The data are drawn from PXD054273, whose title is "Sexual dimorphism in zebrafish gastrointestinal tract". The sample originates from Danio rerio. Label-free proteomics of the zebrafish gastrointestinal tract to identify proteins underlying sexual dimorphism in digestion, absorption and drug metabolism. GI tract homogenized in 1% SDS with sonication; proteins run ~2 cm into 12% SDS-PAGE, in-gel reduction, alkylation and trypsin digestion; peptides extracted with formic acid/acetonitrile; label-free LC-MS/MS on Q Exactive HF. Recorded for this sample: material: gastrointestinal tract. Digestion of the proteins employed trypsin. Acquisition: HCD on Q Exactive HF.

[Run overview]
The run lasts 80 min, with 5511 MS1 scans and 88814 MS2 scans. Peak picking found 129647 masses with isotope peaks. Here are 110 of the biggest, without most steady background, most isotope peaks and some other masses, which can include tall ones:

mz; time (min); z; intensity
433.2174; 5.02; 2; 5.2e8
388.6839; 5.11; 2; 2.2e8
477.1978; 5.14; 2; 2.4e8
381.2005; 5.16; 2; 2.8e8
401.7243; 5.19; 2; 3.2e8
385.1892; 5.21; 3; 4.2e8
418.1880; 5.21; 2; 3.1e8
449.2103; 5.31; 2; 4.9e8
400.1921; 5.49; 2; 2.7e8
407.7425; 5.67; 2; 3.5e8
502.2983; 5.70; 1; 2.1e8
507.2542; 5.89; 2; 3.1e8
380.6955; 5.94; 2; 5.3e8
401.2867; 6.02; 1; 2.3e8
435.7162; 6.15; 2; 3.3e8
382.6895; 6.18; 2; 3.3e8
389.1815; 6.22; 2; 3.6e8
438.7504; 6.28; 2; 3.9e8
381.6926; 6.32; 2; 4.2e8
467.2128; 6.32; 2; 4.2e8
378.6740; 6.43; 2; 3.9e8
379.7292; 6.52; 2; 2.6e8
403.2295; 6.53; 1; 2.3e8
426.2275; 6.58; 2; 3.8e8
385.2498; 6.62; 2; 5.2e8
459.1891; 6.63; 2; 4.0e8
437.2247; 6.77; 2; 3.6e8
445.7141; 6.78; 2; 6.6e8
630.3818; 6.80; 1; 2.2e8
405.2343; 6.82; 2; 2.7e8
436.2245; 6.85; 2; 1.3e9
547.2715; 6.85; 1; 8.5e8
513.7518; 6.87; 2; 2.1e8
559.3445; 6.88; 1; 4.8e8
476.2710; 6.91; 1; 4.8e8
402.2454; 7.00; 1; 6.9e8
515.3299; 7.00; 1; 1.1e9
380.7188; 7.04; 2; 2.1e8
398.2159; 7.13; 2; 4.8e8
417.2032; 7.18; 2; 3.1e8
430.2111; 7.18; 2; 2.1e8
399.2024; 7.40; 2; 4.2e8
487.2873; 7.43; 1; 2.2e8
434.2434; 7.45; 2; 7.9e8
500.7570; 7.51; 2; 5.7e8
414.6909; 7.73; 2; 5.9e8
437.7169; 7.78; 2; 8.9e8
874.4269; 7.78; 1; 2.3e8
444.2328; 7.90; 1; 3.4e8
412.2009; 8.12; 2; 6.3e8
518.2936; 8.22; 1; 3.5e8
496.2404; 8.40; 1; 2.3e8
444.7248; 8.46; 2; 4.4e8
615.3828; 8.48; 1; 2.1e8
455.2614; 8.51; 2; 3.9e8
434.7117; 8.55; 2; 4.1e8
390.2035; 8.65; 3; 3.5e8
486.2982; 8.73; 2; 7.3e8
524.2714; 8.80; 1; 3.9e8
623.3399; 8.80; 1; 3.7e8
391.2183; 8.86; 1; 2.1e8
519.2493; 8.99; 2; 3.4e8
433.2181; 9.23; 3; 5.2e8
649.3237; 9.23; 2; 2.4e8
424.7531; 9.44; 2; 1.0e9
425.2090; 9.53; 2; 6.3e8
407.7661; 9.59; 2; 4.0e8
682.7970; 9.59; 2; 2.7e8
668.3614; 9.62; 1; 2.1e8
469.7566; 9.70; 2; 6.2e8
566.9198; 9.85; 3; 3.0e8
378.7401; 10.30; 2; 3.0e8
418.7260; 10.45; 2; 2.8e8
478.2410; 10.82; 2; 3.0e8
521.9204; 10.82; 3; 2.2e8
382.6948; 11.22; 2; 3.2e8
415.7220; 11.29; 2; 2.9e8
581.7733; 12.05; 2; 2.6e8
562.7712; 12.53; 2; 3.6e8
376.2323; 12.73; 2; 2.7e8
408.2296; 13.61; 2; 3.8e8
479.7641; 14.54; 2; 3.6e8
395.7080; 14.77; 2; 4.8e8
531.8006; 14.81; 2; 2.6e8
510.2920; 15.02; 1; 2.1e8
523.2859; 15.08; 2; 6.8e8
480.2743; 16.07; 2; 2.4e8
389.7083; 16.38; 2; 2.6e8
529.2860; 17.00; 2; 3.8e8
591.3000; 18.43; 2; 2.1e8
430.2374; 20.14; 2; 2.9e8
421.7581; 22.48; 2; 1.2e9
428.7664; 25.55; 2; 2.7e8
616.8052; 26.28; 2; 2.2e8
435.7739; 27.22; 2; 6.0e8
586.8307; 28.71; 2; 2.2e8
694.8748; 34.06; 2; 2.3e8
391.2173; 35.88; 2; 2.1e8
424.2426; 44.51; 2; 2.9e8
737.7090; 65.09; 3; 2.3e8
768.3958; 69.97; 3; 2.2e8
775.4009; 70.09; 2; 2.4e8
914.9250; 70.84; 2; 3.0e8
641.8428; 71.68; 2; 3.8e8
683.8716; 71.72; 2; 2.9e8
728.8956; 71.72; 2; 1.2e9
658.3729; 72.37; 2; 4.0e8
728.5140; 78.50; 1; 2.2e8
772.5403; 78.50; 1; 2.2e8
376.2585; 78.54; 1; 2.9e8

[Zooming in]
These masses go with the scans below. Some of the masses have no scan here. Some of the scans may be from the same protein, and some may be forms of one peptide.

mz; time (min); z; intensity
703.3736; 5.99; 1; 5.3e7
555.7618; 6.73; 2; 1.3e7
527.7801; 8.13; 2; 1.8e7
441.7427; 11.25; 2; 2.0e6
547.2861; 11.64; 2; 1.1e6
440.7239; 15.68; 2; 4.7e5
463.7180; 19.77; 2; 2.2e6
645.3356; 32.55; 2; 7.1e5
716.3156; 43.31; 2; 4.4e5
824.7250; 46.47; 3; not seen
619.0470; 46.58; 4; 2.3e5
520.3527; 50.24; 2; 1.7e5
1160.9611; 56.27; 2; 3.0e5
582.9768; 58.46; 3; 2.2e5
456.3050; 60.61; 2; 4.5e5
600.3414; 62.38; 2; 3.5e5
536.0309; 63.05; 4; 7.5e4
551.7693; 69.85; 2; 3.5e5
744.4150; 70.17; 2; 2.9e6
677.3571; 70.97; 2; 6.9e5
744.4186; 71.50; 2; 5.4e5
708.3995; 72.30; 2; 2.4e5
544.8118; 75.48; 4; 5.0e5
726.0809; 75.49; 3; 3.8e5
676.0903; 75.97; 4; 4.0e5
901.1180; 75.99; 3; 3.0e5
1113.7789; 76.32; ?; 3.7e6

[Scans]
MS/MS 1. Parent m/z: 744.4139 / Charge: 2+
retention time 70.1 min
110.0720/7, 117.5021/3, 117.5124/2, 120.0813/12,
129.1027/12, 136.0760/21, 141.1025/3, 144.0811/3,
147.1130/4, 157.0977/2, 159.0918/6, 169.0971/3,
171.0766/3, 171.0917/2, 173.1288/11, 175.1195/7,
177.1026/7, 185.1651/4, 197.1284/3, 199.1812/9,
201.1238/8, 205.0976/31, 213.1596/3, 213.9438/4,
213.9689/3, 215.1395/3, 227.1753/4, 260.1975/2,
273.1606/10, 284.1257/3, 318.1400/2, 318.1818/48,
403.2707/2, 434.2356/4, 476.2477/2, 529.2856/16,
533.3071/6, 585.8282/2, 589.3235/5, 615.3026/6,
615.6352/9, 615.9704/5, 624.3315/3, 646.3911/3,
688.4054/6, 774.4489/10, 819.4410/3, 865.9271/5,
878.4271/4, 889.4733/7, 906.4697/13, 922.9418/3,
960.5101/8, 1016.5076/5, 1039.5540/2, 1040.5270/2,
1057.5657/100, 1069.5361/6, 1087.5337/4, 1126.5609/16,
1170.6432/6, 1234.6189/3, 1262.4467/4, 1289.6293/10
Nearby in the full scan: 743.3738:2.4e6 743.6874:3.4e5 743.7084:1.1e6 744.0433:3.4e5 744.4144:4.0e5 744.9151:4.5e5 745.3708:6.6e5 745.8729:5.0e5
ID: GFLLPADQIVSTAR (confident)
Source protein: Carboxypeptidase A2 (Pancreatic) (cpa2, Q6DHB8)
Marked peaks: Imm-F at 120.0813 | int PA-CO at 141.1025 | int PA at 169.0971 | y1 at 175.1195 | a2 at 177.1026 | int IV-CO at 185.1651 | int LL-CO at 199.1812 | b2 at 205.0976 | int IV at 213.1596 | int LL at 227.1753 | int PAD at 284.1257 | b3 at 318.1818 | y4 at 434.2356 | y10^2 at 529.2856 | y5 at 533.3071 | y11^2 at 585.8282 | y6 at 646.3911 | y7 at 774.4489 | y8 at 889.4733 | y9 at 960.5101 | y10-H2O at 1039.5540 | y10 at 1057.5657 | y11 at 1170.6432

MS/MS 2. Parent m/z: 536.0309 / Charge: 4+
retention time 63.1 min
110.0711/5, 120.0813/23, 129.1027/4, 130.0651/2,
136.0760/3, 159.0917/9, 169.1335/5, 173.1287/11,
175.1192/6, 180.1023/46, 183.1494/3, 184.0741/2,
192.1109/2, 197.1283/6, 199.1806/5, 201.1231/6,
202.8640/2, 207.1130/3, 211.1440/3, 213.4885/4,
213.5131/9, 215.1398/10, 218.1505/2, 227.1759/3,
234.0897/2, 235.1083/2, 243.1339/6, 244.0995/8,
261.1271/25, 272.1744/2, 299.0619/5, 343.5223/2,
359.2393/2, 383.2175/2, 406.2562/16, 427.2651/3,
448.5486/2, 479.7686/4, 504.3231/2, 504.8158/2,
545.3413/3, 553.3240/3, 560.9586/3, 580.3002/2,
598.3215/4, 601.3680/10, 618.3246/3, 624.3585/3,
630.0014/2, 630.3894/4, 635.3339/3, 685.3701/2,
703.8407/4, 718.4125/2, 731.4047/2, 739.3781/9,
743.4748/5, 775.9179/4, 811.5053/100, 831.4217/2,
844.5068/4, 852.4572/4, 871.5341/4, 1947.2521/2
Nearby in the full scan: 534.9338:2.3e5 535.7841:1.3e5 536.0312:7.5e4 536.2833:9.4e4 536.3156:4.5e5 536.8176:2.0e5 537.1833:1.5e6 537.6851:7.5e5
ID: FSTGGENKPAIWIDAGIHAR selected as M+1 (probable)
Source protein: Carboxypeptidase A2 (Pancreatic) (cpa2, Q6DHB8)
Marked peaks: Imm-H at 110.0711 | Imm-F at 120.0813 | Imm-W at 159.0917 | y1 at 175.1192 | y3^2 at 192.1109 | a2 at 207.1130 | b2 at 235.1083 | y3 at 383.2175 | y5 at 553.3240 | y6 at 624.3585 | y7 at 739.3781 | y8 at 852.4572

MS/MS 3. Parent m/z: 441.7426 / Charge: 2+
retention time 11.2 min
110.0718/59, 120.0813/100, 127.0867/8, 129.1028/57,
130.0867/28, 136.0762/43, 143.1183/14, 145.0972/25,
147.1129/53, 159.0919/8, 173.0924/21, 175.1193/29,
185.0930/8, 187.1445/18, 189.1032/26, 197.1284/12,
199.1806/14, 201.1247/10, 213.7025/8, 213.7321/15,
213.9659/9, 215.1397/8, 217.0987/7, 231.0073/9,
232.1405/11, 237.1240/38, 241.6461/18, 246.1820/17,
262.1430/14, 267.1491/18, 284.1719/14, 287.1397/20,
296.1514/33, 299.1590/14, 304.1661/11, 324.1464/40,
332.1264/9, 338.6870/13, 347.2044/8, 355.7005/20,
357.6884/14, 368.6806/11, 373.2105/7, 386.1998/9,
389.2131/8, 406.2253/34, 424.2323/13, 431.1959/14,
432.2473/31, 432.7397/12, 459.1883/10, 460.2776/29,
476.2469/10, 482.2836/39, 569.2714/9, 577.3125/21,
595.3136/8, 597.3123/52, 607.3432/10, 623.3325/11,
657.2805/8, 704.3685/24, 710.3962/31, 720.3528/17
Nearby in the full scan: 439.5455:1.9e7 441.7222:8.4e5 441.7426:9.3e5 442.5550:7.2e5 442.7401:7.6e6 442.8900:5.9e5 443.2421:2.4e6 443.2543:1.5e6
ID: ATIDHLGR (confident)
Source protein: Alpha-mannosidase 2C1 (man2c1, A0A8M3B7A6)
Marked peaks: Imm-H at 110.0718 | a2 at 145.0972 | b2 at 173.0924 | y1 at 175.1193 | y2 at 232.1405 | y4^2 at 241.6461 | y5^2 at 299.1590 | y6^2 at 355.7005 | y7^2 at 406.2253 | p-H2O^2 at 432.7397 | y4 at 482.2836 | y5 at 597.3123 | y6 at 710.3962

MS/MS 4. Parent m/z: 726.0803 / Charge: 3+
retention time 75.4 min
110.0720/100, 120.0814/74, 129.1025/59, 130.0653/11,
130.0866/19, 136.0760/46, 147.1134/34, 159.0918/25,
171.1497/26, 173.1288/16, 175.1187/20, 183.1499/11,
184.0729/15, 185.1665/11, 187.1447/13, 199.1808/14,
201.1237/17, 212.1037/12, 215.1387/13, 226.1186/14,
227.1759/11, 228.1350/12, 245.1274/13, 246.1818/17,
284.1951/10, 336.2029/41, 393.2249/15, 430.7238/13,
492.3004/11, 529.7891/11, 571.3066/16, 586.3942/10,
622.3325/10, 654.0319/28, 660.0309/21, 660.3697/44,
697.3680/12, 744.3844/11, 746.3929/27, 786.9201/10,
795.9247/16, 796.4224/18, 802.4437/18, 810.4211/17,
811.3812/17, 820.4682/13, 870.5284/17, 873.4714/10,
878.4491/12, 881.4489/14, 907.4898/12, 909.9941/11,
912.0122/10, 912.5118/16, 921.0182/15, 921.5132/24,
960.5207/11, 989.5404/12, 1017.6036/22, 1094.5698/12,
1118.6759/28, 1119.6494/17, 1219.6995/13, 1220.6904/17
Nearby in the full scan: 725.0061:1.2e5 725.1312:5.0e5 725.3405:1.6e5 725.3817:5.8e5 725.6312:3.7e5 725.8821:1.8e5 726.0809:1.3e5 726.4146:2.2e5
ID: VVHGVISQHTTFANVLNIVK (confident)
Source protein: 1-phosphatidylinositol phosphodiesterase (LOC100000275, A0A8M9NZW1)
Marked peaks: Imm-H at 110.0720 | Imm-F at 120.0814 | y1-H2O at 129.1025 | y1-NH3 at 130.0866 | y1 at 147.1134 | a2 at 171.1497 | int IS-CO at 173.1288 | int IS at 201.1237 | int LN at 228.1350 | y2 at 246.1818 | b3 at 336.2029 | b4 at 393.2249 | b5 at 492.3004 | b10^2 at 529.7891 | b11-H2O^2 at 571.3066 | y5 at 586.3942 | y18^3 at 660.0309 | y18^3 isotope at 660.3697 | b14^2 at 746.3929 | b15-H2O^2 at 786.9201 | b15^2 at 795.9247 | b15^2 isotope at 796.4224 | b8-H2O at 802.4437 | b8 at 820.4682 | y8 at 870.5284 | y17-H2O^2 at 912.0122 | y17-NH3^2 at 912.5118 | y17^2 at 921.0182 | y17^2 isotope at 921.5132 | y18^2 at 989.5404 | y9 at 1017.6036 | y10 at 1118.6759 | y11 at 1219.6995

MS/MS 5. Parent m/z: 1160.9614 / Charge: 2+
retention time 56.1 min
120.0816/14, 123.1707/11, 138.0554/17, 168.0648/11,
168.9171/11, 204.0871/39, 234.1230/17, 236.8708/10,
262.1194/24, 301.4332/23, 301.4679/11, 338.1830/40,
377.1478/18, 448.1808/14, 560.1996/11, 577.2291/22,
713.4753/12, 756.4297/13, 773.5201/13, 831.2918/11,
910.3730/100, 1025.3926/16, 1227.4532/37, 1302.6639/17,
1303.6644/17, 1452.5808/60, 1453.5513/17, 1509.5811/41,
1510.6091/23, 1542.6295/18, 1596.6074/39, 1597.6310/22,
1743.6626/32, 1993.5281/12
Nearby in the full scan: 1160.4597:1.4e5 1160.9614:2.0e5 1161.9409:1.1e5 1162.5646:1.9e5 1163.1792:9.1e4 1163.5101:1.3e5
ID: NFDAEFSGPGASDDPC(cam)AEDYR selected as M+1 (confident)
Source protein: Carboxypeptidase A2 (Pancreatic) (cpa2, Q6DHB8)
Marked peaks: Imm-F at 120.0816 | a2 at 234.1230 | b2 at 262.1194 | y2 at 338.1830 | b3 at 377.1478 | b4 at 448.1808 | b5-NH3 at 560.1996 | b5 at 577.2291 | y7 at 910.3730 | y8 at 1025.3926 | y10 at 1227.4532 | y13 at 1452.5808 | y14 at 1509.5811 | y15 at 1596.6074 | y16 at 1743.6626

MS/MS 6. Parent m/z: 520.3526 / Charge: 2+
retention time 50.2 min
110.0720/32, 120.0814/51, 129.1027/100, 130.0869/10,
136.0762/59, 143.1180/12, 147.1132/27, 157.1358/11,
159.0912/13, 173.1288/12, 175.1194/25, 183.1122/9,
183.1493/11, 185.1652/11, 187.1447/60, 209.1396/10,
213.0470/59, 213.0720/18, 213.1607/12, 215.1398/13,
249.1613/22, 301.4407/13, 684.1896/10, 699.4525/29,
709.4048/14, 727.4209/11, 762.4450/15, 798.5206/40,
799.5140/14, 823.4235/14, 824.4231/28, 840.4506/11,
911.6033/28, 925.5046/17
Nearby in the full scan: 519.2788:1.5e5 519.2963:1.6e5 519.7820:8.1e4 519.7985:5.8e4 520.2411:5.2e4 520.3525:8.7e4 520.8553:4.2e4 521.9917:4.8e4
ID: KLVLQLGLR (probable)
Source protein: Serine/threonine-protein kinase VRK1 (vrk1, Q7ZUS1)
Marked peaks: y1 at 175.1194 | y6 at 699.4525 | y7 at 798.5206 | y8 at 911.6033

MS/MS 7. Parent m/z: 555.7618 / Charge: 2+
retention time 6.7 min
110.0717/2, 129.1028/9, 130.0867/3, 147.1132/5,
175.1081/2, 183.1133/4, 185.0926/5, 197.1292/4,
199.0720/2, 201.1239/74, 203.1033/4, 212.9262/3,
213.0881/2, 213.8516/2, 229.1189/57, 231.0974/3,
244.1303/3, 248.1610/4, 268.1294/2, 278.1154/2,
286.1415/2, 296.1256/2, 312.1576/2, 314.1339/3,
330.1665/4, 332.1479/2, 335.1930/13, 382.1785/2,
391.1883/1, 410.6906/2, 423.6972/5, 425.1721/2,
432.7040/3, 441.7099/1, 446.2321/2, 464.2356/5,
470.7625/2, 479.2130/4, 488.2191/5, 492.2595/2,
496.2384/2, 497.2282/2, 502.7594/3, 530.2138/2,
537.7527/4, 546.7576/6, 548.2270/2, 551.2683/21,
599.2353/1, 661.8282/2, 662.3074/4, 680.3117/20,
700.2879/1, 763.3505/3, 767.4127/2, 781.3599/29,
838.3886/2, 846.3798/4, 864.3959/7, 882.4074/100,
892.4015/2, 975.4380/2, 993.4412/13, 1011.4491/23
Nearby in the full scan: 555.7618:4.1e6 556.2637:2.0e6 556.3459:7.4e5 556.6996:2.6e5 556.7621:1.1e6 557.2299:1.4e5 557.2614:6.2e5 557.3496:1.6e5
ID: VETTESESTK (confident)
Source protein: Si:ch1073-126c3.2 (si:ch1073-126c3.2, B8JME6)
Marked peaks: y1-H2O at 129.1028 | y1-NH3 at 130.0867 | y1 at 147.1132 | int TT-CO at 175.1081 | int TT-H2O at 185.0926 | a2 at 201.1239 | int TT at 203.1033 | int ET-H2O at 213.0881 | b2 at 229.1189 | int ET at 231.0974 | y2 at 248.1610 | b3-H2O at 312.1576 | b3 at 330.1665 | y6-NH3^2 at 332.1479 | y3 at 335.1930 | y7-H2O^2 at 382.1785 | y8-H2O^2 at 432.7040 | y8^2 at 441.7099 | y4 at 464.2356 | y9-H2O^2 at 497.2282 | p-H2O^2 at 546.7576 | y5 at 551.2683 | y6-H2O at 662.3074 | y6 at 680.3117 | y7-H2O at 763.3505 | y7 at 781.3599 | y8-H2O at 864.3959 | y8 at 882.4074 | y9-H2O at 993.4412 | y9 at 1011.4491

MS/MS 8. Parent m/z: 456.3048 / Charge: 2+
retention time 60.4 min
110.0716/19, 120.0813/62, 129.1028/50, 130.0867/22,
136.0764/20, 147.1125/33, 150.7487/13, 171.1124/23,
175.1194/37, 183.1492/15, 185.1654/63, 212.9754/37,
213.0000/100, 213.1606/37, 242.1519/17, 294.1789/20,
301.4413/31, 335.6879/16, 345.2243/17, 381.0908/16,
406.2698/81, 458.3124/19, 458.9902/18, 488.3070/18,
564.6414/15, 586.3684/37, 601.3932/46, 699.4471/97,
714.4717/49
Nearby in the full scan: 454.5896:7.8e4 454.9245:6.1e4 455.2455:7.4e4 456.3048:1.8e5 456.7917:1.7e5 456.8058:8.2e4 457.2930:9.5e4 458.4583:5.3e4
ID: LVLQLGLR (confident)
Source protein: Serine/threonine-protein kinase VRK1 (vrk1, Q7ZUS1)
Marked peaks: y1 at 175.1194 | a2 at 185.1654 | b2 at 213.1606 | y3 at 345.2243 | y4 at 458.3124 | y5 at 586.3684 | y6 at 699.4471

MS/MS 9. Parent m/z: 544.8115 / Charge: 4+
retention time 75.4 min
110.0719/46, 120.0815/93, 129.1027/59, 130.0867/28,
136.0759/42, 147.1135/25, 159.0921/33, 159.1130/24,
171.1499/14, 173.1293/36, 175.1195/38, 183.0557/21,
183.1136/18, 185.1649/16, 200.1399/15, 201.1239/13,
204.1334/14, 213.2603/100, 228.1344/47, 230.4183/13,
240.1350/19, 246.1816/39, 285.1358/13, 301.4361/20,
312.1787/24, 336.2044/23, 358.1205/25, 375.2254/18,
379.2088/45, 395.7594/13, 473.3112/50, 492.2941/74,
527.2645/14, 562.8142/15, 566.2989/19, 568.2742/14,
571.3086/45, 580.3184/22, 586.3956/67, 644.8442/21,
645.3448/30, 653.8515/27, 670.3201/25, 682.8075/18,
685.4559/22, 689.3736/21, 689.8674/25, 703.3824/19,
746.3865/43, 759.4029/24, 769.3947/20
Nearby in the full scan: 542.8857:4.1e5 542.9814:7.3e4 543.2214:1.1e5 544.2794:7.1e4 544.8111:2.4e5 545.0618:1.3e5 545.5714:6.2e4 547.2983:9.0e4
The same neutral mass as scan 4, in a different charge state and at about the same time. Recurring here: scan 4's b3, b5, b14^2, y1, y2 and y5.
ID: VVHGVISQHTTFANVLNIVK (confident)
Source protein: 1-phosphatidylinositol phosphodiesterase (LOC100000275, A0A8M9NZW1)
Marked peaks: Imm-H at 110.0719 | Imm-F at 120.0815 | y1-H2O at 129.1027 | y1-NH3 at 130.0867 | y1 at 147.1135 | a2 at 171.1499 | int IS-CO at 173.1293 | int IS-H2O at 183.1136 | int LN-CO at 200.1399 | int IS at 201.1239 | int LN at 228.1344 | y2 at 246.1816 | b3 at 336.2044 | y4 at 473.3112 | b5 at 492.2941 | b11-H2O^2 at 571.3086 | b11^2 at 580.3184 | y5 at 586.3956 | b12-H2O^2 at 644.8442 | b12-NH3^2 at 645.3448 | b12^2 at 653.8515 | y6 at 685.4559 | b13^2 at 689.3736 | b14^2 at 746.3865

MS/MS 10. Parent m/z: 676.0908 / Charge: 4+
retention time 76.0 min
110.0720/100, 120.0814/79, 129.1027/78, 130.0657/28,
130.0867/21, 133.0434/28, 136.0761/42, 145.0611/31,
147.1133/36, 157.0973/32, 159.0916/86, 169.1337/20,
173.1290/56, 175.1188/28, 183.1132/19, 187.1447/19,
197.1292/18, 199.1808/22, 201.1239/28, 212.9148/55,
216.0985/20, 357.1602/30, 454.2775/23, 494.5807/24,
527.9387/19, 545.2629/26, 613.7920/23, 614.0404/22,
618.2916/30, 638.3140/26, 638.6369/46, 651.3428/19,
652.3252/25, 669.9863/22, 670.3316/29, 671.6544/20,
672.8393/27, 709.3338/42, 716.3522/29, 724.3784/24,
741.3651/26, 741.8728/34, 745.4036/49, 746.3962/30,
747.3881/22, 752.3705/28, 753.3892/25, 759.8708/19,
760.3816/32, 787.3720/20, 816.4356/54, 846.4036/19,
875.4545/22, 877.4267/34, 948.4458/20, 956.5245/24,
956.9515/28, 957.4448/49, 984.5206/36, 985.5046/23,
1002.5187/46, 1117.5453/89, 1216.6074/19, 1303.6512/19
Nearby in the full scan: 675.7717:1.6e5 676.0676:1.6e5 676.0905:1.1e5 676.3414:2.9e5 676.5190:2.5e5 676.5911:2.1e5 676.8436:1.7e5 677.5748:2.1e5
ID: VGSIFHTIEQASGASVDWAYQHGIK (confident)
Source protein: Carboxypeptidase A2 (Pancreatic) (cpa2, Q6DHB8)
Marked peaks: Imm-H at 110.0720 | Imm-F at 120.0814 | a2 at 129.1027 | y1-NH3 at 130.0867 | Imm-Y at 136.0761 | int GS at 145.0611 | y1 at 147.1133 | b2 at 157.0973 | Imm-W at 159.0916 | int SI-CO at 173.1290 | int SI-H2O at 183.1132 | int SI at 201.1239 | int ASG at 216.0985 | y4 at 454.2775 | y11^2 at 652.3252 | y13^2 at 716.3522 | b7-H2O at 724.3784 | y6 at 745.4036 | y14^2 at 759.8708 | y7 at 816.4356 | a9 at 956.5245 | b9 at 984.5206 | y8 at 1002.5187 | y9 at 1117.5453 | y10 at 1216.6074 | y11 at 1303.6512

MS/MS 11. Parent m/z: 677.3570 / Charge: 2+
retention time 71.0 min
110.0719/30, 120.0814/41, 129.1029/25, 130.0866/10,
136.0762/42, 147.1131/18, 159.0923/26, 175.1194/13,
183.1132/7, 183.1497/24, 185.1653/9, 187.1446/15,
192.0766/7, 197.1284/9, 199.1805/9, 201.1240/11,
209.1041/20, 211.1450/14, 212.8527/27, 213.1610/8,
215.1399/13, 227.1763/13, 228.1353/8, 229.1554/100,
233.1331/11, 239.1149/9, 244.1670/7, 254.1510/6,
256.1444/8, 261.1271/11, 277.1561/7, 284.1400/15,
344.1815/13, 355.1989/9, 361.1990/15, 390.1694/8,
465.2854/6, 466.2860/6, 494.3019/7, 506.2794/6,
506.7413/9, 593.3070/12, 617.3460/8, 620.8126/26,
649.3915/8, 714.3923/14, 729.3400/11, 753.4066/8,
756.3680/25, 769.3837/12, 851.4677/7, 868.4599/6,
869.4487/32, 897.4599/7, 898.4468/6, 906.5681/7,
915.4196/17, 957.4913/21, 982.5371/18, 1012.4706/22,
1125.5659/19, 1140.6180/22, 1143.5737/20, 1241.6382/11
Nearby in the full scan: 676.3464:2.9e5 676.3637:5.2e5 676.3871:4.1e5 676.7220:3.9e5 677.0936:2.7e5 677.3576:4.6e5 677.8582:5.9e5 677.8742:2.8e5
ID: LPWEDKLQDPL (confident)
Source protein: Serine/threonine-protein kinase VRK1 (vrk1, Q7ZUS1)
Marked peaks: Imm-W at 159.0923 | a2 at 183.1497 | b2 at 211.1450 | y2 at 229.1554 | y3 at 344.1815 | y10^2 at 620.8126 | b6 at 769.3837 | y8 at 957.4913 | b9 at 1125.5659 | y9 at 1143.5737

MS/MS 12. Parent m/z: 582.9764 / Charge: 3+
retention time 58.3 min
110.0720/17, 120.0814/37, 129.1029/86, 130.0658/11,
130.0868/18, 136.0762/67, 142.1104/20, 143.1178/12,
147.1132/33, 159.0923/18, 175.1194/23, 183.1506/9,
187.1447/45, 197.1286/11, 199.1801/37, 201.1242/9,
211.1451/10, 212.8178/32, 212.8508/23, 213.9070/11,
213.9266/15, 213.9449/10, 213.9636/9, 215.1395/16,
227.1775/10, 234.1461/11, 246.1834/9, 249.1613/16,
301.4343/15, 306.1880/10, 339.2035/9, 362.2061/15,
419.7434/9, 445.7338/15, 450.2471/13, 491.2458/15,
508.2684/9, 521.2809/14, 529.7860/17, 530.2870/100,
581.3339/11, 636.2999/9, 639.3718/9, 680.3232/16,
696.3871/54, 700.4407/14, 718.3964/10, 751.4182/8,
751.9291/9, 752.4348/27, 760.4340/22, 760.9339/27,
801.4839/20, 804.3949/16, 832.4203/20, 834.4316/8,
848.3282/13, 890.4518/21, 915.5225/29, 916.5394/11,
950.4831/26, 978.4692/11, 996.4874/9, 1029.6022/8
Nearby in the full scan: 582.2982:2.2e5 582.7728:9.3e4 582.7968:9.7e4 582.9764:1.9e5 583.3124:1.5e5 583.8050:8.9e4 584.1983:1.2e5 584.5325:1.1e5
ID: KINPWLYNNLEGASK (confident)
Source protein: 1-phosphatidylinositol phosphodiesterase (LOC100000275, A0A8M9NZW1)
Marked peaks: y1-H2O at 129.1029 | y1-NH3 at 130.0868 | Imm-Y at 136.0762 | y1 at 147.1132 | Imm-W at 159.0923 | y2 at 234.1461 | b3-NH3 at 339.2035 | y4 at 362.2061 | y5 at 491.2458 | b5 at 639.3718 | b6 at 752.4348 | y8 at 832.4203 | b7 at 915.5225 | y9-NH3 at 978.4692

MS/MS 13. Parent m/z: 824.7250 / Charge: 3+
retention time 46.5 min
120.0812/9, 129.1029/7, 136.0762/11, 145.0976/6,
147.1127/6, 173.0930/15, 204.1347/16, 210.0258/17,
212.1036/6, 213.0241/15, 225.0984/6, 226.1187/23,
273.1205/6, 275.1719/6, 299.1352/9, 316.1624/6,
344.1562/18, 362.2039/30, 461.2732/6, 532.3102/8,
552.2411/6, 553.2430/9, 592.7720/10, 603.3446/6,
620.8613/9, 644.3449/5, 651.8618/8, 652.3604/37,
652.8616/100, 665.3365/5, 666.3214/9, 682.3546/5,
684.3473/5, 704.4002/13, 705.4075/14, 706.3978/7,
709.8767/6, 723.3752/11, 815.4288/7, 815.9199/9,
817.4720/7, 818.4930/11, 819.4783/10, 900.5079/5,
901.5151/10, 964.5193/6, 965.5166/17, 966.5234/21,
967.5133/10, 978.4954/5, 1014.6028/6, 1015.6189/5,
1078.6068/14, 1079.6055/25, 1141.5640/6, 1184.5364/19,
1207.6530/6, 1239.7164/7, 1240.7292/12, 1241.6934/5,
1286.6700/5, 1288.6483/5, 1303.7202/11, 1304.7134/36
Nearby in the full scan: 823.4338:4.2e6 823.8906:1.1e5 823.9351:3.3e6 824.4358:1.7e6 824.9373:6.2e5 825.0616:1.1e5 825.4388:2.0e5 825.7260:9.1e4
ID: SHIAVSGAPSAYFPQGEDC(cam)HITK (probable)
Source protein: Si:ch1073-126c3.2 (si:ch1073-126c3.2, B8JME6)
Marked peaks: Imm-F at 120.0812 | y1-H2O at 129.1029 | Imm-Y at 136.0762 | y1 at 147.1127 | b2 at 225.0984 | y10^2 at 592.7720 | b14-H2O^2 at 684.3473 | b8 at 723.3752 | b11 at 978.4954 | b12 at 1141.5640 | y10 at 1184.5364
Probably co-isolated: ATGNPQLM(ox)LTAAVSAGK (2+, m/z 823.43): b2 at 173.0930 | y2 at 204.1347 | y3 at 275.1719 | b4 at 344.1562 | y4 at 362.2039 | y5 at 461.2732 | y6 at 532.3102 | y7 at 603.3446 | b7 at 682.3546 | y9 at 817.4720 | y10 at 964.5193

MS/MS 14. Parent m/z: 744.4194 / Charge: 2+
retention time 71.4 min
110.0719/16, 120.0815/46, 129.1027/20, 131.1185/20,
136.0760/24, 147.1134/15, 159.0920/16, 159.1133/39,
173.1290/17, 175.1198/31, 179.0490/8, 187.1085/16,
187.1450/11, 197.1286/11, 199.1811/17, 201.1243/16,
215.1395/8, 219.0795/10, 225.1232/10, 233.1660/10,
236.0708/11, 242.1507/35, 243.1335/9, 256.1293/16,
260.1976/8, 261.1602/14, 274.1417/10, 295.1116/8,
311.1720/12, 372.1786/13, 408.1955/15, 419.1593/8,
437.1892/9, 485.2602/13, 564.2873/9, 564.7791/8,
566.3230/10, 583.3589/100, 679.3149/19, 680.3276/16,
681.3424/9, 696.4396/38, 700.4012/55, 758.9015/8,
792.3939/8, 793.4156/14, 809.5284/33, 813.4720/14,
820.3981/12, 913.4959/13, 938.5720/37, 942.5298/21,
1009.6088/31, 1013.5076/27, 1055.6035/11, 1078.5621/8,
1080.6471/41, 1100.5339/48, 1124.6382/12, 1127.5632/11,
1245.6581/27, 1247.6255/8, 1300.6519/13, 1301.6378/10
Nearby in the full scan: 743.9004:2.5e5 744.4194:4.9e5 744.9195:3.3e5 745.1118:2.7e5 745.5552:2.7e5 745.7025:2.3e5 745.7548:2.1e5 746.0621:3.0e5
ID: IFM(ox)AAEILPPTLR (confident)
Source protein: Ras GTPase-activating protein 1 (rasa1a, F1R3X3)
Marked peaks: Imm-F at 120.0815 | y1 at 175.1198 | a2 at 233.1660 | b2 at 261.1602 | b3 at 408.1955 | int M(ox)AAE at 419.1593 | int FM(ox)AA at 437.1892 | y5 at 583.3589 | b6 at 679.3149 | y6 at 696.4396 | b7 at 792.3939 | y7 at 809.5284 | y8 at 938.5720 | y9 at 1009.6088 | y10 at 1080.6471

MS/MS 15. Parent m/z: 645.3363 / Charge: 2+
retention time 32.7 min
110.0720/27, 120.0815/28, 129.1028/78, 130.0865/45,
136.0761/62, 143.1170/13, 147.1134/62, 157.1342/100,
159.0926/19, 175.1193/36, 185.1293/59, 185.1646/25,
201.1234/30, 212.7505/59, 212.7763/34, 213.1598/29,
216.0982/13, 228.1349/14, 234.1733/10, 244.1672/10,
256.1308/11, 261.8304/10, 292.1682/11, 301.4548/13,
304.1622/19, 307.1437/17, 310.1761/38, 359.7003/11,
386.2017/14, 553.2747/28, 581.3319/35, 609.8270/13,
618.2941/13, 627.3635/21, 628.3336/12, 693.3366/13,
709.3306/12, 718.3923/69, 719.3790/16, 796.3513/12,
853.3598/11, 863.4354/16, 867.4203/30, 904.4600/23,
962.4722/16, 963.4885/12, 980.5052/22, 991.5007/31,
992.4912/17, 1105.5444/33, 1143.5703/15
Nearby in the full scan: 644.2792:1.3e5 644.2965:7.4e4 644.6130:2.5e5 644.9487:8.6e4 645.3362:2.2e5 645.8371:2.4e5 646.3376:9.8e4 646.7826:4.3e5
ID: ALNSWHGTIYK (confident)
Source protein: Carboxypeptidase A2 (Pancreatic) (cpa2, Q6DHB8)
Marked peaks: Imm-H at 110.0720 | y1-H2O at 129.1028 | y1-NH3 at 130.0865 | Imm-Y at 136.0761 | y1 at 147.1134 | a2 at 157.1342 | Imm-W at 159.0926 | b2 at 185.1293 | int LN at 228.1349 | y2-H2O at 292.1682 | y2 at 310.1761 | y6^2 at 359.7003 | b4 at 386.2017 | y9^2 at 553.2747 | y5 at 581.3319 | y10^2 at 609.8270 | b6 at 709.3306 | y6 at 718.3923 | b8 at 867.4203 | y7 at 904.4600 | b9-H2O at 962.4722 | b9 at 980.5052 | y8 at 991.5007 | y9 at 1105.5444 | b10 at 1143.5703

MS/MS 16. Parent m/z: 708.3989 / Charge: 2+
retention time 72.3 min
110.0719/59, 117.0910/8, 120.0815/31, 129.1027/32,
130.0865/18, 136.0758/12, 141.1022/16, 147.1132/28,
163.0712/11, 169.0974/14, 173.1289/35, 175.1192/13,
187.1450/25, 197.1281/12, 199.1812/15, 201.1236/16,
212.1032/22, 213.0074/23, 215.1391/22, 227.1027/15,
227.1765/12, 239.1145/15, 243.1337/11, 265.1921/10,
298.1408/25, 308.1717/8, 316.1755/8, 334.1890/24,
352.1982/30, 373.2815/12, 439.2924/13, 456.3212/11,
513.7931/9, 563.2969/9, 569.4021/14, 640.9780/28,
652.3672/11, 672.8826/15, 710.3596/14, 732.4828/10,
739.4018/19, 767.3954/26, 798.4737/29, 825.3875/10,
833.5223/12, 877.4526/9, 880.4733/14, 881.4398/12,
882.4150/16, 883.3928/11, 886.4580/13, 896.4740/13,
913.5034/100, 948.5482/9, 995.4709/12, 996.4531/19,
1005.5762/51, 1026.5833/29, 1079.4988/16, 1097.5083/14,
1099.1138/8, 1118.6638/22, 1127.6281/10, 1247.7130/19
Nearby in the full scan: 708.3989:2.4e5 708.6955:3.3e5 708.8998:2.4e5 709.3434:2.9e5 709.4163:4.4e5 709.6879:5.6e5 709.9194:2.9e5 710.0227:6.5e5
ID: APELGDTVFVVLR (confident)
Source protein: Elongation of very long chain fatty acids protein (zgc:110070, Q6DGW0)
Marked peaks: Imm-F at 120.0815 | a2 at 141.1022 | b2 at 169.0974 | y1 at 175.1192 | b3 at 298.1408 | y12^2 at 672.8826 | y6 at 732.4828 | y7 at 833.5223 | y8 at 948.5482 | y9 at 1005.5762 | y10 at 1118.6638 | y11 at 1247.7130

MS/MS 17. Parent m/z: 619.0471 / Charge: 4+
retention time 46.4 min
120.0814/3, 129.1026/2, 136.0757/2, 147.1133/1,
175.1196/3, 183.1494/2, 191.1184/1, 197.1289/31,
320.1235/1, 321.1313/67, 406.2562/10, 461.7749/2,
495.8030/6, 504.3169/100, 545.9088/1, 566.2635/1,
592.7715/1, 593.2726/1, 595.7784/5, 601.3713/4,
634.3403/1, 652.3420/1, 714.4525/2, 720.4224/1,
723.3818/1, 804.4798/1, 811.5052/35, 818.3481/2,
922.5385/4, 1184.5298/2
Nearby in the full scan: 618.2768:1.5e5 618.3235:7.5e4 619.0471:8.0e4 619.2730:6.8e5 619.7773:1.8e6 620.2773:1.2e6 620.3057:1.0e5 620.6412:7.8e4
ID: SHIAVSGAPSAYFPQGEDC(cam)HITK selected as M+1 (possible)
Source protein: Si:ch1073-126c3.2 (si:ch1073-126c3.2, B8JME6), if the peptide is right
Marked peaks: Imm-F at 120.0814 | y1-H2O at 129.1026 | Imm-Y at 136.0757 | y1 at 147.1133 | y10^2 at 592.7715 | y10^2 isotope at 593.2726 | b7-H2O at 634.3403 | b7 at 652.3420 | b8 at 723.3818 | y14-NH3^2 at 818.3481 | y10 at 1184.5298

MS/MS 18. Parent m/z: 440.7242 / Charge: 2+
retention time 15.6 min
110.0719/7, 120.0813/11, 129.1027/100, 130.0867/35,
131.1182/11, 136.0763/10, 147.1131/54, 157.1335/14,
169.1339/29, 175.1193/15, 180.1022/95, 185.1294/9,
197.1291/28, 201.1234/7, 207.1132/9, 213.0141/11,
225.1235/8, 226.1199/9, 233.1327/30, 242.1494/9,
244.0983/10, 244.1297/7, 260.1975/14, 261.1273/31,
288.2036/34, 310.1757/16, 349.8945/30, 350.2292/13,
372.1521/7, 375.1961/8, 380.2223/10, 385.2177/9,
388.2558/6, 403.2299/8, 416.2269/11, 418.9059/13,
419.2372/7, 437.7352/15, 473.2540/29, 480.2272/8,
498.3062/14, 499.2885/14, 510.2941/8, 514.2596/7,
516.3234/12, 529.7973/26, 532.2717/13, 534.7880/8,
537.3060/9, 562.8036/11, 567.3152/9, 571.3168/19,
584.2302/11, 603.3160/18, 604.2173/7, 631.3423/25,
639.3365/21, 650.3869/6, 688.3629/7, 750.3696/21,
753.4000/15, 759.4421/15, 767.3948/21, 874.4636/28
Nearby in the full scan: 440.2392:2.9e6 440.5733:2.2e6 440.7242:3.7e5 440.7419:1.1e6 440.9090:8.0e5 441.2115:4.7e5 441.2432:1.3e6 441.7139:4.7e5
ID: not identified

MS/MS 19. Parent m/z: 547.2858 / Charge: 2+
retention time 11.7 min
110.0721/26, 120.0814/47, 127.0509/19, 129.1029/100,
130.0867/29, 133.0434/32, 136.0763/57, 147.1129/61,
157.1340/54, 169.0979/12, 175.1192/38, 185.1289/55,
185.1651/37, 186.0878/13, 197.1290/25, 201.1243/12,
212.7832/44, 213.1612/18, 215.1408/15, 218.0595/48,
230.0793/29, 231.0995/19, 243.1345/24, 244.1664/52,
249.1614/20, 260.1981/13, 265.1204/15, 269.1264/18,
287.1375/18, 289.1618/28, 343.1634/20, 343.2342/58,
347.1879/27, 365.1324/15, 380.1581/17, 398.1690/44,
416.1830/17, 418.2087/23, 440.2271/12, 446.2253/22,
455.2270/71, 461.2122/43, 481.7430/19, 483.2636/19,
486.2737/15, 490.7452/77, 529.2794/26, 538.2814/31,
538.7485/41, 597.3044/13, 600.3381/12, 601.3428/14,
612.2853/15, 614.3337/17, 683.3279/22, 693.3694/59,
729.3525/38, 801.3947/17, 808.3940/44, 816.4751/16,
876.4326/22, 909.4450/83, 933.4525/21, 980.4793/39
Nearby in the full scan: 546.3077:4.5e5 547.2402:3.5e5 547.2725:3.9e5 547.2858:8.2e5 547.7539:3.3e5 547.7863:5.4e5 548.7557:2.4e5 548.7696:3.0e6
ID: IATDFKENR (confident)
Source protein: Carboxypeptidase A2 (Pancreatic) (cpa2, Q6DHB8)
Marked peaks: Imm-F at 120.0814 | a2 at 157.1340 | y1 at 175.1192 | b2 at 185.1289 | y2 at 289.1618 | y5^2 at 347.1879 | y3 at 418.2087 | y7-H2O^2 at 446.2253 | y7^2 at 455.2270 | y8-H2O^2 at 481.7430 | y8^2 at 490.7452 | y4-NH3 at 529.2794 | p-H2O^2 at 538.2814 | y5 at 693.3694 | y6 at 808.3940 | y7 at 909.4450 | y8 at 980.4793

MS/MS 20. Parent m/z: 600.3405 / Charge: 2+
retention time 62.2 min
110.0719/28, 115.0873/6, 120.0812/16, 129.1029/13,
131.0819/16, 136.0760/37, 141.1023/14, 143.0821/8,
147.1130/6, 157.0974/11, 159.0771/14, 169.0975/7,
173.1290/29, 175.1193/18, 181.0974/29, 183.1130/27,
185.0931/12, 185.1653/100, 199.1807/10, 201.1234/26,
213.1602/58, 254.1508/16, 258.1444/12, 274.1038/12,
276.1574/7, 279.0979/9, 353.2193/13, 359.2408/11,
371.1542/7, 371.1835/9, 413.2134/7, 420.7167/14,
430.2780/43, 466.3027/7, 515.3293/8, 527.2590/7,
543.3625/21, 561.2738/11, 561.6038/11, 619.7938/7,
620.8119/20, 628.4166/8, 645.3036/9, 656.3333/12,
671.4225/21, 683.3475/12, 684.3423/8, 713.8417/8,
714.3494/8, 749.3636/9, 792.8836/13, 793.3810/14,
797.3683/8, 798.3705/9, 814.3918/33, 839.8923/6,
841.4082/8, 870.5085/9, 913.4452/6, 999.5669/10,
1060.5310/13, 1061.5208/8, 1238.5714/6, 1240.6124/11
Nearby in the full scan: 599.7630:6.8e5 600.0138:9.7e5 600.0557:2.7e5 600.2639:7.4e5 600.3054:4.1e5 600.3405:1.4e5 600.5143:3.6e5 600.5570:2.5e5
ID: SLENQLLAGVR (likely)
Source protein: 1-phosphatidylinositol phosphodiesterase (LOC100000275, A0A8M9NZW1), if the peptide is right
Marked peaks: a2 at 173.1290 | y1 at 175.1193 | b2-H2O at 183.1130 | b2 at 201.1234 | y5 at 515.3293 | y6 at 628.4166 | y8 at 870.5085 | y9 at 999.5669

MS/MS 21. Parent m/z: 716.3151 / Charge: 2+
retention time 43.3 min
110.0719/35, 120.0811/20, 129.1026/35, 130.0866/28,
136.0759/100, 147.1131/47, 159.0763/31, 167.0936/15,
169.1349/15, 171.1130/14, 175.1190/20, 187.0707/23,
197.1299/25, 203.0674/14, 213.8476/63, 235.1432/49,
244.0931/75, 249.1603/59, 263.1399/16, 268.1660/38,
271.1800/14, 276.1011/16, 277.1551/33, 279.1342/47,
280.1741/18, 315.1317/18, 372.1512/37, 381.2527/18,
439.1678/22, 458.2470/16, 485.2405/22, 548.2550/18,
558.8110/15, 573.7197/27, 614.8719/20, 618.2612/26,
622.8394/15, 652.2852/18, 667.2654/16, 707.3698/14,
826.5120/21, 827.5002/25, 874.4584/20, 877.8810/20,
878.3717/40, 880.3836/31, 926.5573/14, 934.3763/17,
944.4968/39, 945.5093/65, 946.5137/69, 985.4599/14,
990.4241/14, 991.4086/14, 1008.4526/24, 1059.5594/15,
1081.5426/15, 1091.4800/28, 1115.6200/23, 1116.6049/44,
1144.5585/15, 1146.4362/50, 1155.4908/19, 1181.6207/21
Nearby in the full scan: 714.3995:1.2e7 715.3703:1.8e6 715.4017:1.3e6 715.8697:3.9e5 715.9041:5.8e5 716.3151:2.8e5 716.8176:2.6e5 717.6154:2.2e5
ID: YIM(ox)QYVSDHPY (confident)
Source protein: Carboxypeptidase A2 (Pancreatic) (cpa2, Q6DHB8)
Marked peaks: Imm-H at 110.0719 | Imm-Y at 136.0759 | a2 at 249.1603 | b2 at 277.1551 | y2 at 279.1342 | int M(ox)QY at 439.1678 | y5 at 618.2612 | y7 at 880.3836 | y8-H2O at 990.4241 | y8-NH3 at 991.4086 | y8 at 1008.4526 | y9-CH4SO at 1091.4800 | y9 at 1155.4908

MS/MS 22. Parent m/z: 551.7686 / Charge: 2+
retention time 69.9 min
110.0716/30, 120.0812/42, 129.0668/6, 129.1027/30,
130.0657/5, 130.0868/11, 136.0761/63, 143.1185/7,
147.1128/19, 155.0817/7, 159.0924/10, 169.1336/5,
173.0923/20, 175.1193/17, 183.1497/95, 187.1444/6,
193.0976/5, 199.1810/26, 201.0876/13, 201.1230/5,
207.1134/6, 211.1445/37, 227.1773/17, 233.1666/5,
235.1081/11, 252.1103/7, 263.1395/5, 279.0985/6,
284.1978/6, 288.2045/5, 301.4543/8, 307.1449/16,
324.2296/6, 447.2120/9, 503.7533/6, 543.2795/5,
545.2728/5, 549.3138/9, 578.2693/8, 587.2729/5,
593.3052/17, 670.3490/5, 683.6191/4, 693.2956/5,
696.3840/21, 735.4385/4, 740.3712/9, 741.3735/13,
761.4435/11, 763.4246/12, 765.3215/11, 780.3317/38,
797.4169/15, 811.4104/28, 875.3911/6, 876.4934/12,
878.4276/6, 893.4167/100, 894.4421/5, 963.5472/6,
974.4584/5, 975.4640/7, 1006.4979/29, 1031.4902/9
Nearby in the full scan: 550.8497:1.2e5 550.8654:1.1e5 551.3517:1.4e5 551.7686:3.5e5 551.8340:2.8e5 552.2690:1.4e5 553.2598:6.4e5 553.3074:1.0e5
ID: AGYDFNFLR (probable)
Source protein: Si:ch1073-126c3.2 (si:ch1073-126c3.2, B8JME6)
Marked peaks: Imm-F at 120.0812 | b2 at 129.0668 | Imm-Y at 136.0761 | y1 at 175.1193 | y2 at 288.2045 | y4 at 549.3138 | y5 at 696.3840 | y6 at 811.4104 | y7 at 974.4584 | y8 at 1031.4902

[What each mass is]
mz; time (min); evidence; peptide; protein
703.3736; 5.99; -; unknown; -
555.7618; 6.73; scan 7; VETTESESTK; Si:ch1073-126c3.2 (B8JME6)
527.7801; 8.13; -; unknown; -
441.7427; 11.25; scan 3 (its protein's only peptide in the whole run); ATIDHLGR; man2c1 (rests on one peptide)
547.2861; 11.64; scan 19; IATDFKENR; cpa2
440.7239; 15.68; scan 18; unknown; -
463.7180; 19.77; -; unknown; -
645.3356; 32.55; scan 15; ALNSWHGTIYK; cpa2
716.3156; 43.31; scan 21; YIM(ox)QYVSDHPY; cpa2
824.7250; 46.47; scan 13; SHIAVSGAPSAYFPQGEDC(cam)HITK; Si:ch1073-126c3.2 (B8JME6)
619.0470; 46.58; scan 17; SHIAVSGAPSAYFPQGEDC(cam)HITK selected as M+1 (uncertain); Si:ch1073-126c3.2 (B8JME6), if the peptide is right
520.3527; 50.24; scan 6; KLVLQLGLR; vrk1
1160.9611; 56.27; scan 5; NFDAEFSGPGASDDPC(cam)AEDYR selected as M+1; cpa2
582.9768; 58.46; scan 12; KINPWLYNNLEGASK; 1-phosphatidylinositol phosphodiesterase (A0A8M9NZW1)
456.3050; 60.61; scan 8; LVLQLGLR; vrk1
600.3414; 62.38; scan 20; SLENQLLAGVR (uncertain); 1-phosphatidylinositol phosphodiesterase (A0A8M9NZW1), if the peptide is right
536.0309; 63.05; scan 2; FSTGGENKPAIWIDAGIHAR selected as M+1; cpa2
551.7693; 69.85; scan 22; AGYDFNFLR; Si:ch1073-126c3.2 (B8JME6)
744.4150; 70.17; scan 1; GFLLPADQIVSTAR; cpa2
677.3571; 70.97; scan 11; LPWEDKLQDPL; vrk1
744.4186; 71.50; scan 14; IFM(ox)AAEILPPTLR; rasa1a
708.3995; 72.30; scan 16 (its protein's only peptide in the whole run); APELGDTVFVVLR; Elongation of very long chain fatty acids protein (Q6DGW0) (rests on one peptide)
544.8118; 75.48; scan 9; VVHGVISQHTTFANVLNIVK; 1-phosphatidylinositol phosphodiesterase (A0A8M9NZW1)
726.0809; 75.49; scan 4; VVHGVISQHTTFANVLNIVK; 1-phosphatidylinositol phosphodiesterase (A0A8M9NZW1)
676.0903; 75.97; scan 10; VGSIFHTIEQASGASVDWAYQHGIK; cpa2
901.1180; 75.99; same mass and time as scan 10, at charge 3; VGSIFHTIEQASGASVDWAYQHGIK; cpa2
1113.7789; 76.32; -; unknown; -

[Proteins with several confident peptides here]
- Scans 1, 2, 5, 10, 15, 19 and 21: 7 peptides of Carboxypeptidase A2 (Pancreatic) (cpa2, Q6DHB8). These scans cover residues 162-181, 196-204, 261-281, 344-379, 393-406 and 414-424 of its 424 residues.
- Scans 4, 9 and 12: 2 peptides of 1-phosphatidylinositol phosphodiesterase (LOC100000275, A0A8M9NZW1). These scans cover residues 99-118 and 247-261 of its 290 residues. Scan 20 may belong here too.
- Scans 6, 8 and 11: 3 peptides of Serine/threonine-protein kinase VRK1 (vrk1, Q7ZUS1). These scans cover residues 153-161 and 260-270 of its 425 residues.
- Scans 7, 13 and 22: 3 peptides of Si:ch1073-126c3.2 (si:ch1073-126c3.2, B8JME6). These scans cover residues 122-130, 162-184 and 204-213 of its 221 residues. Scan 17 may belong here too.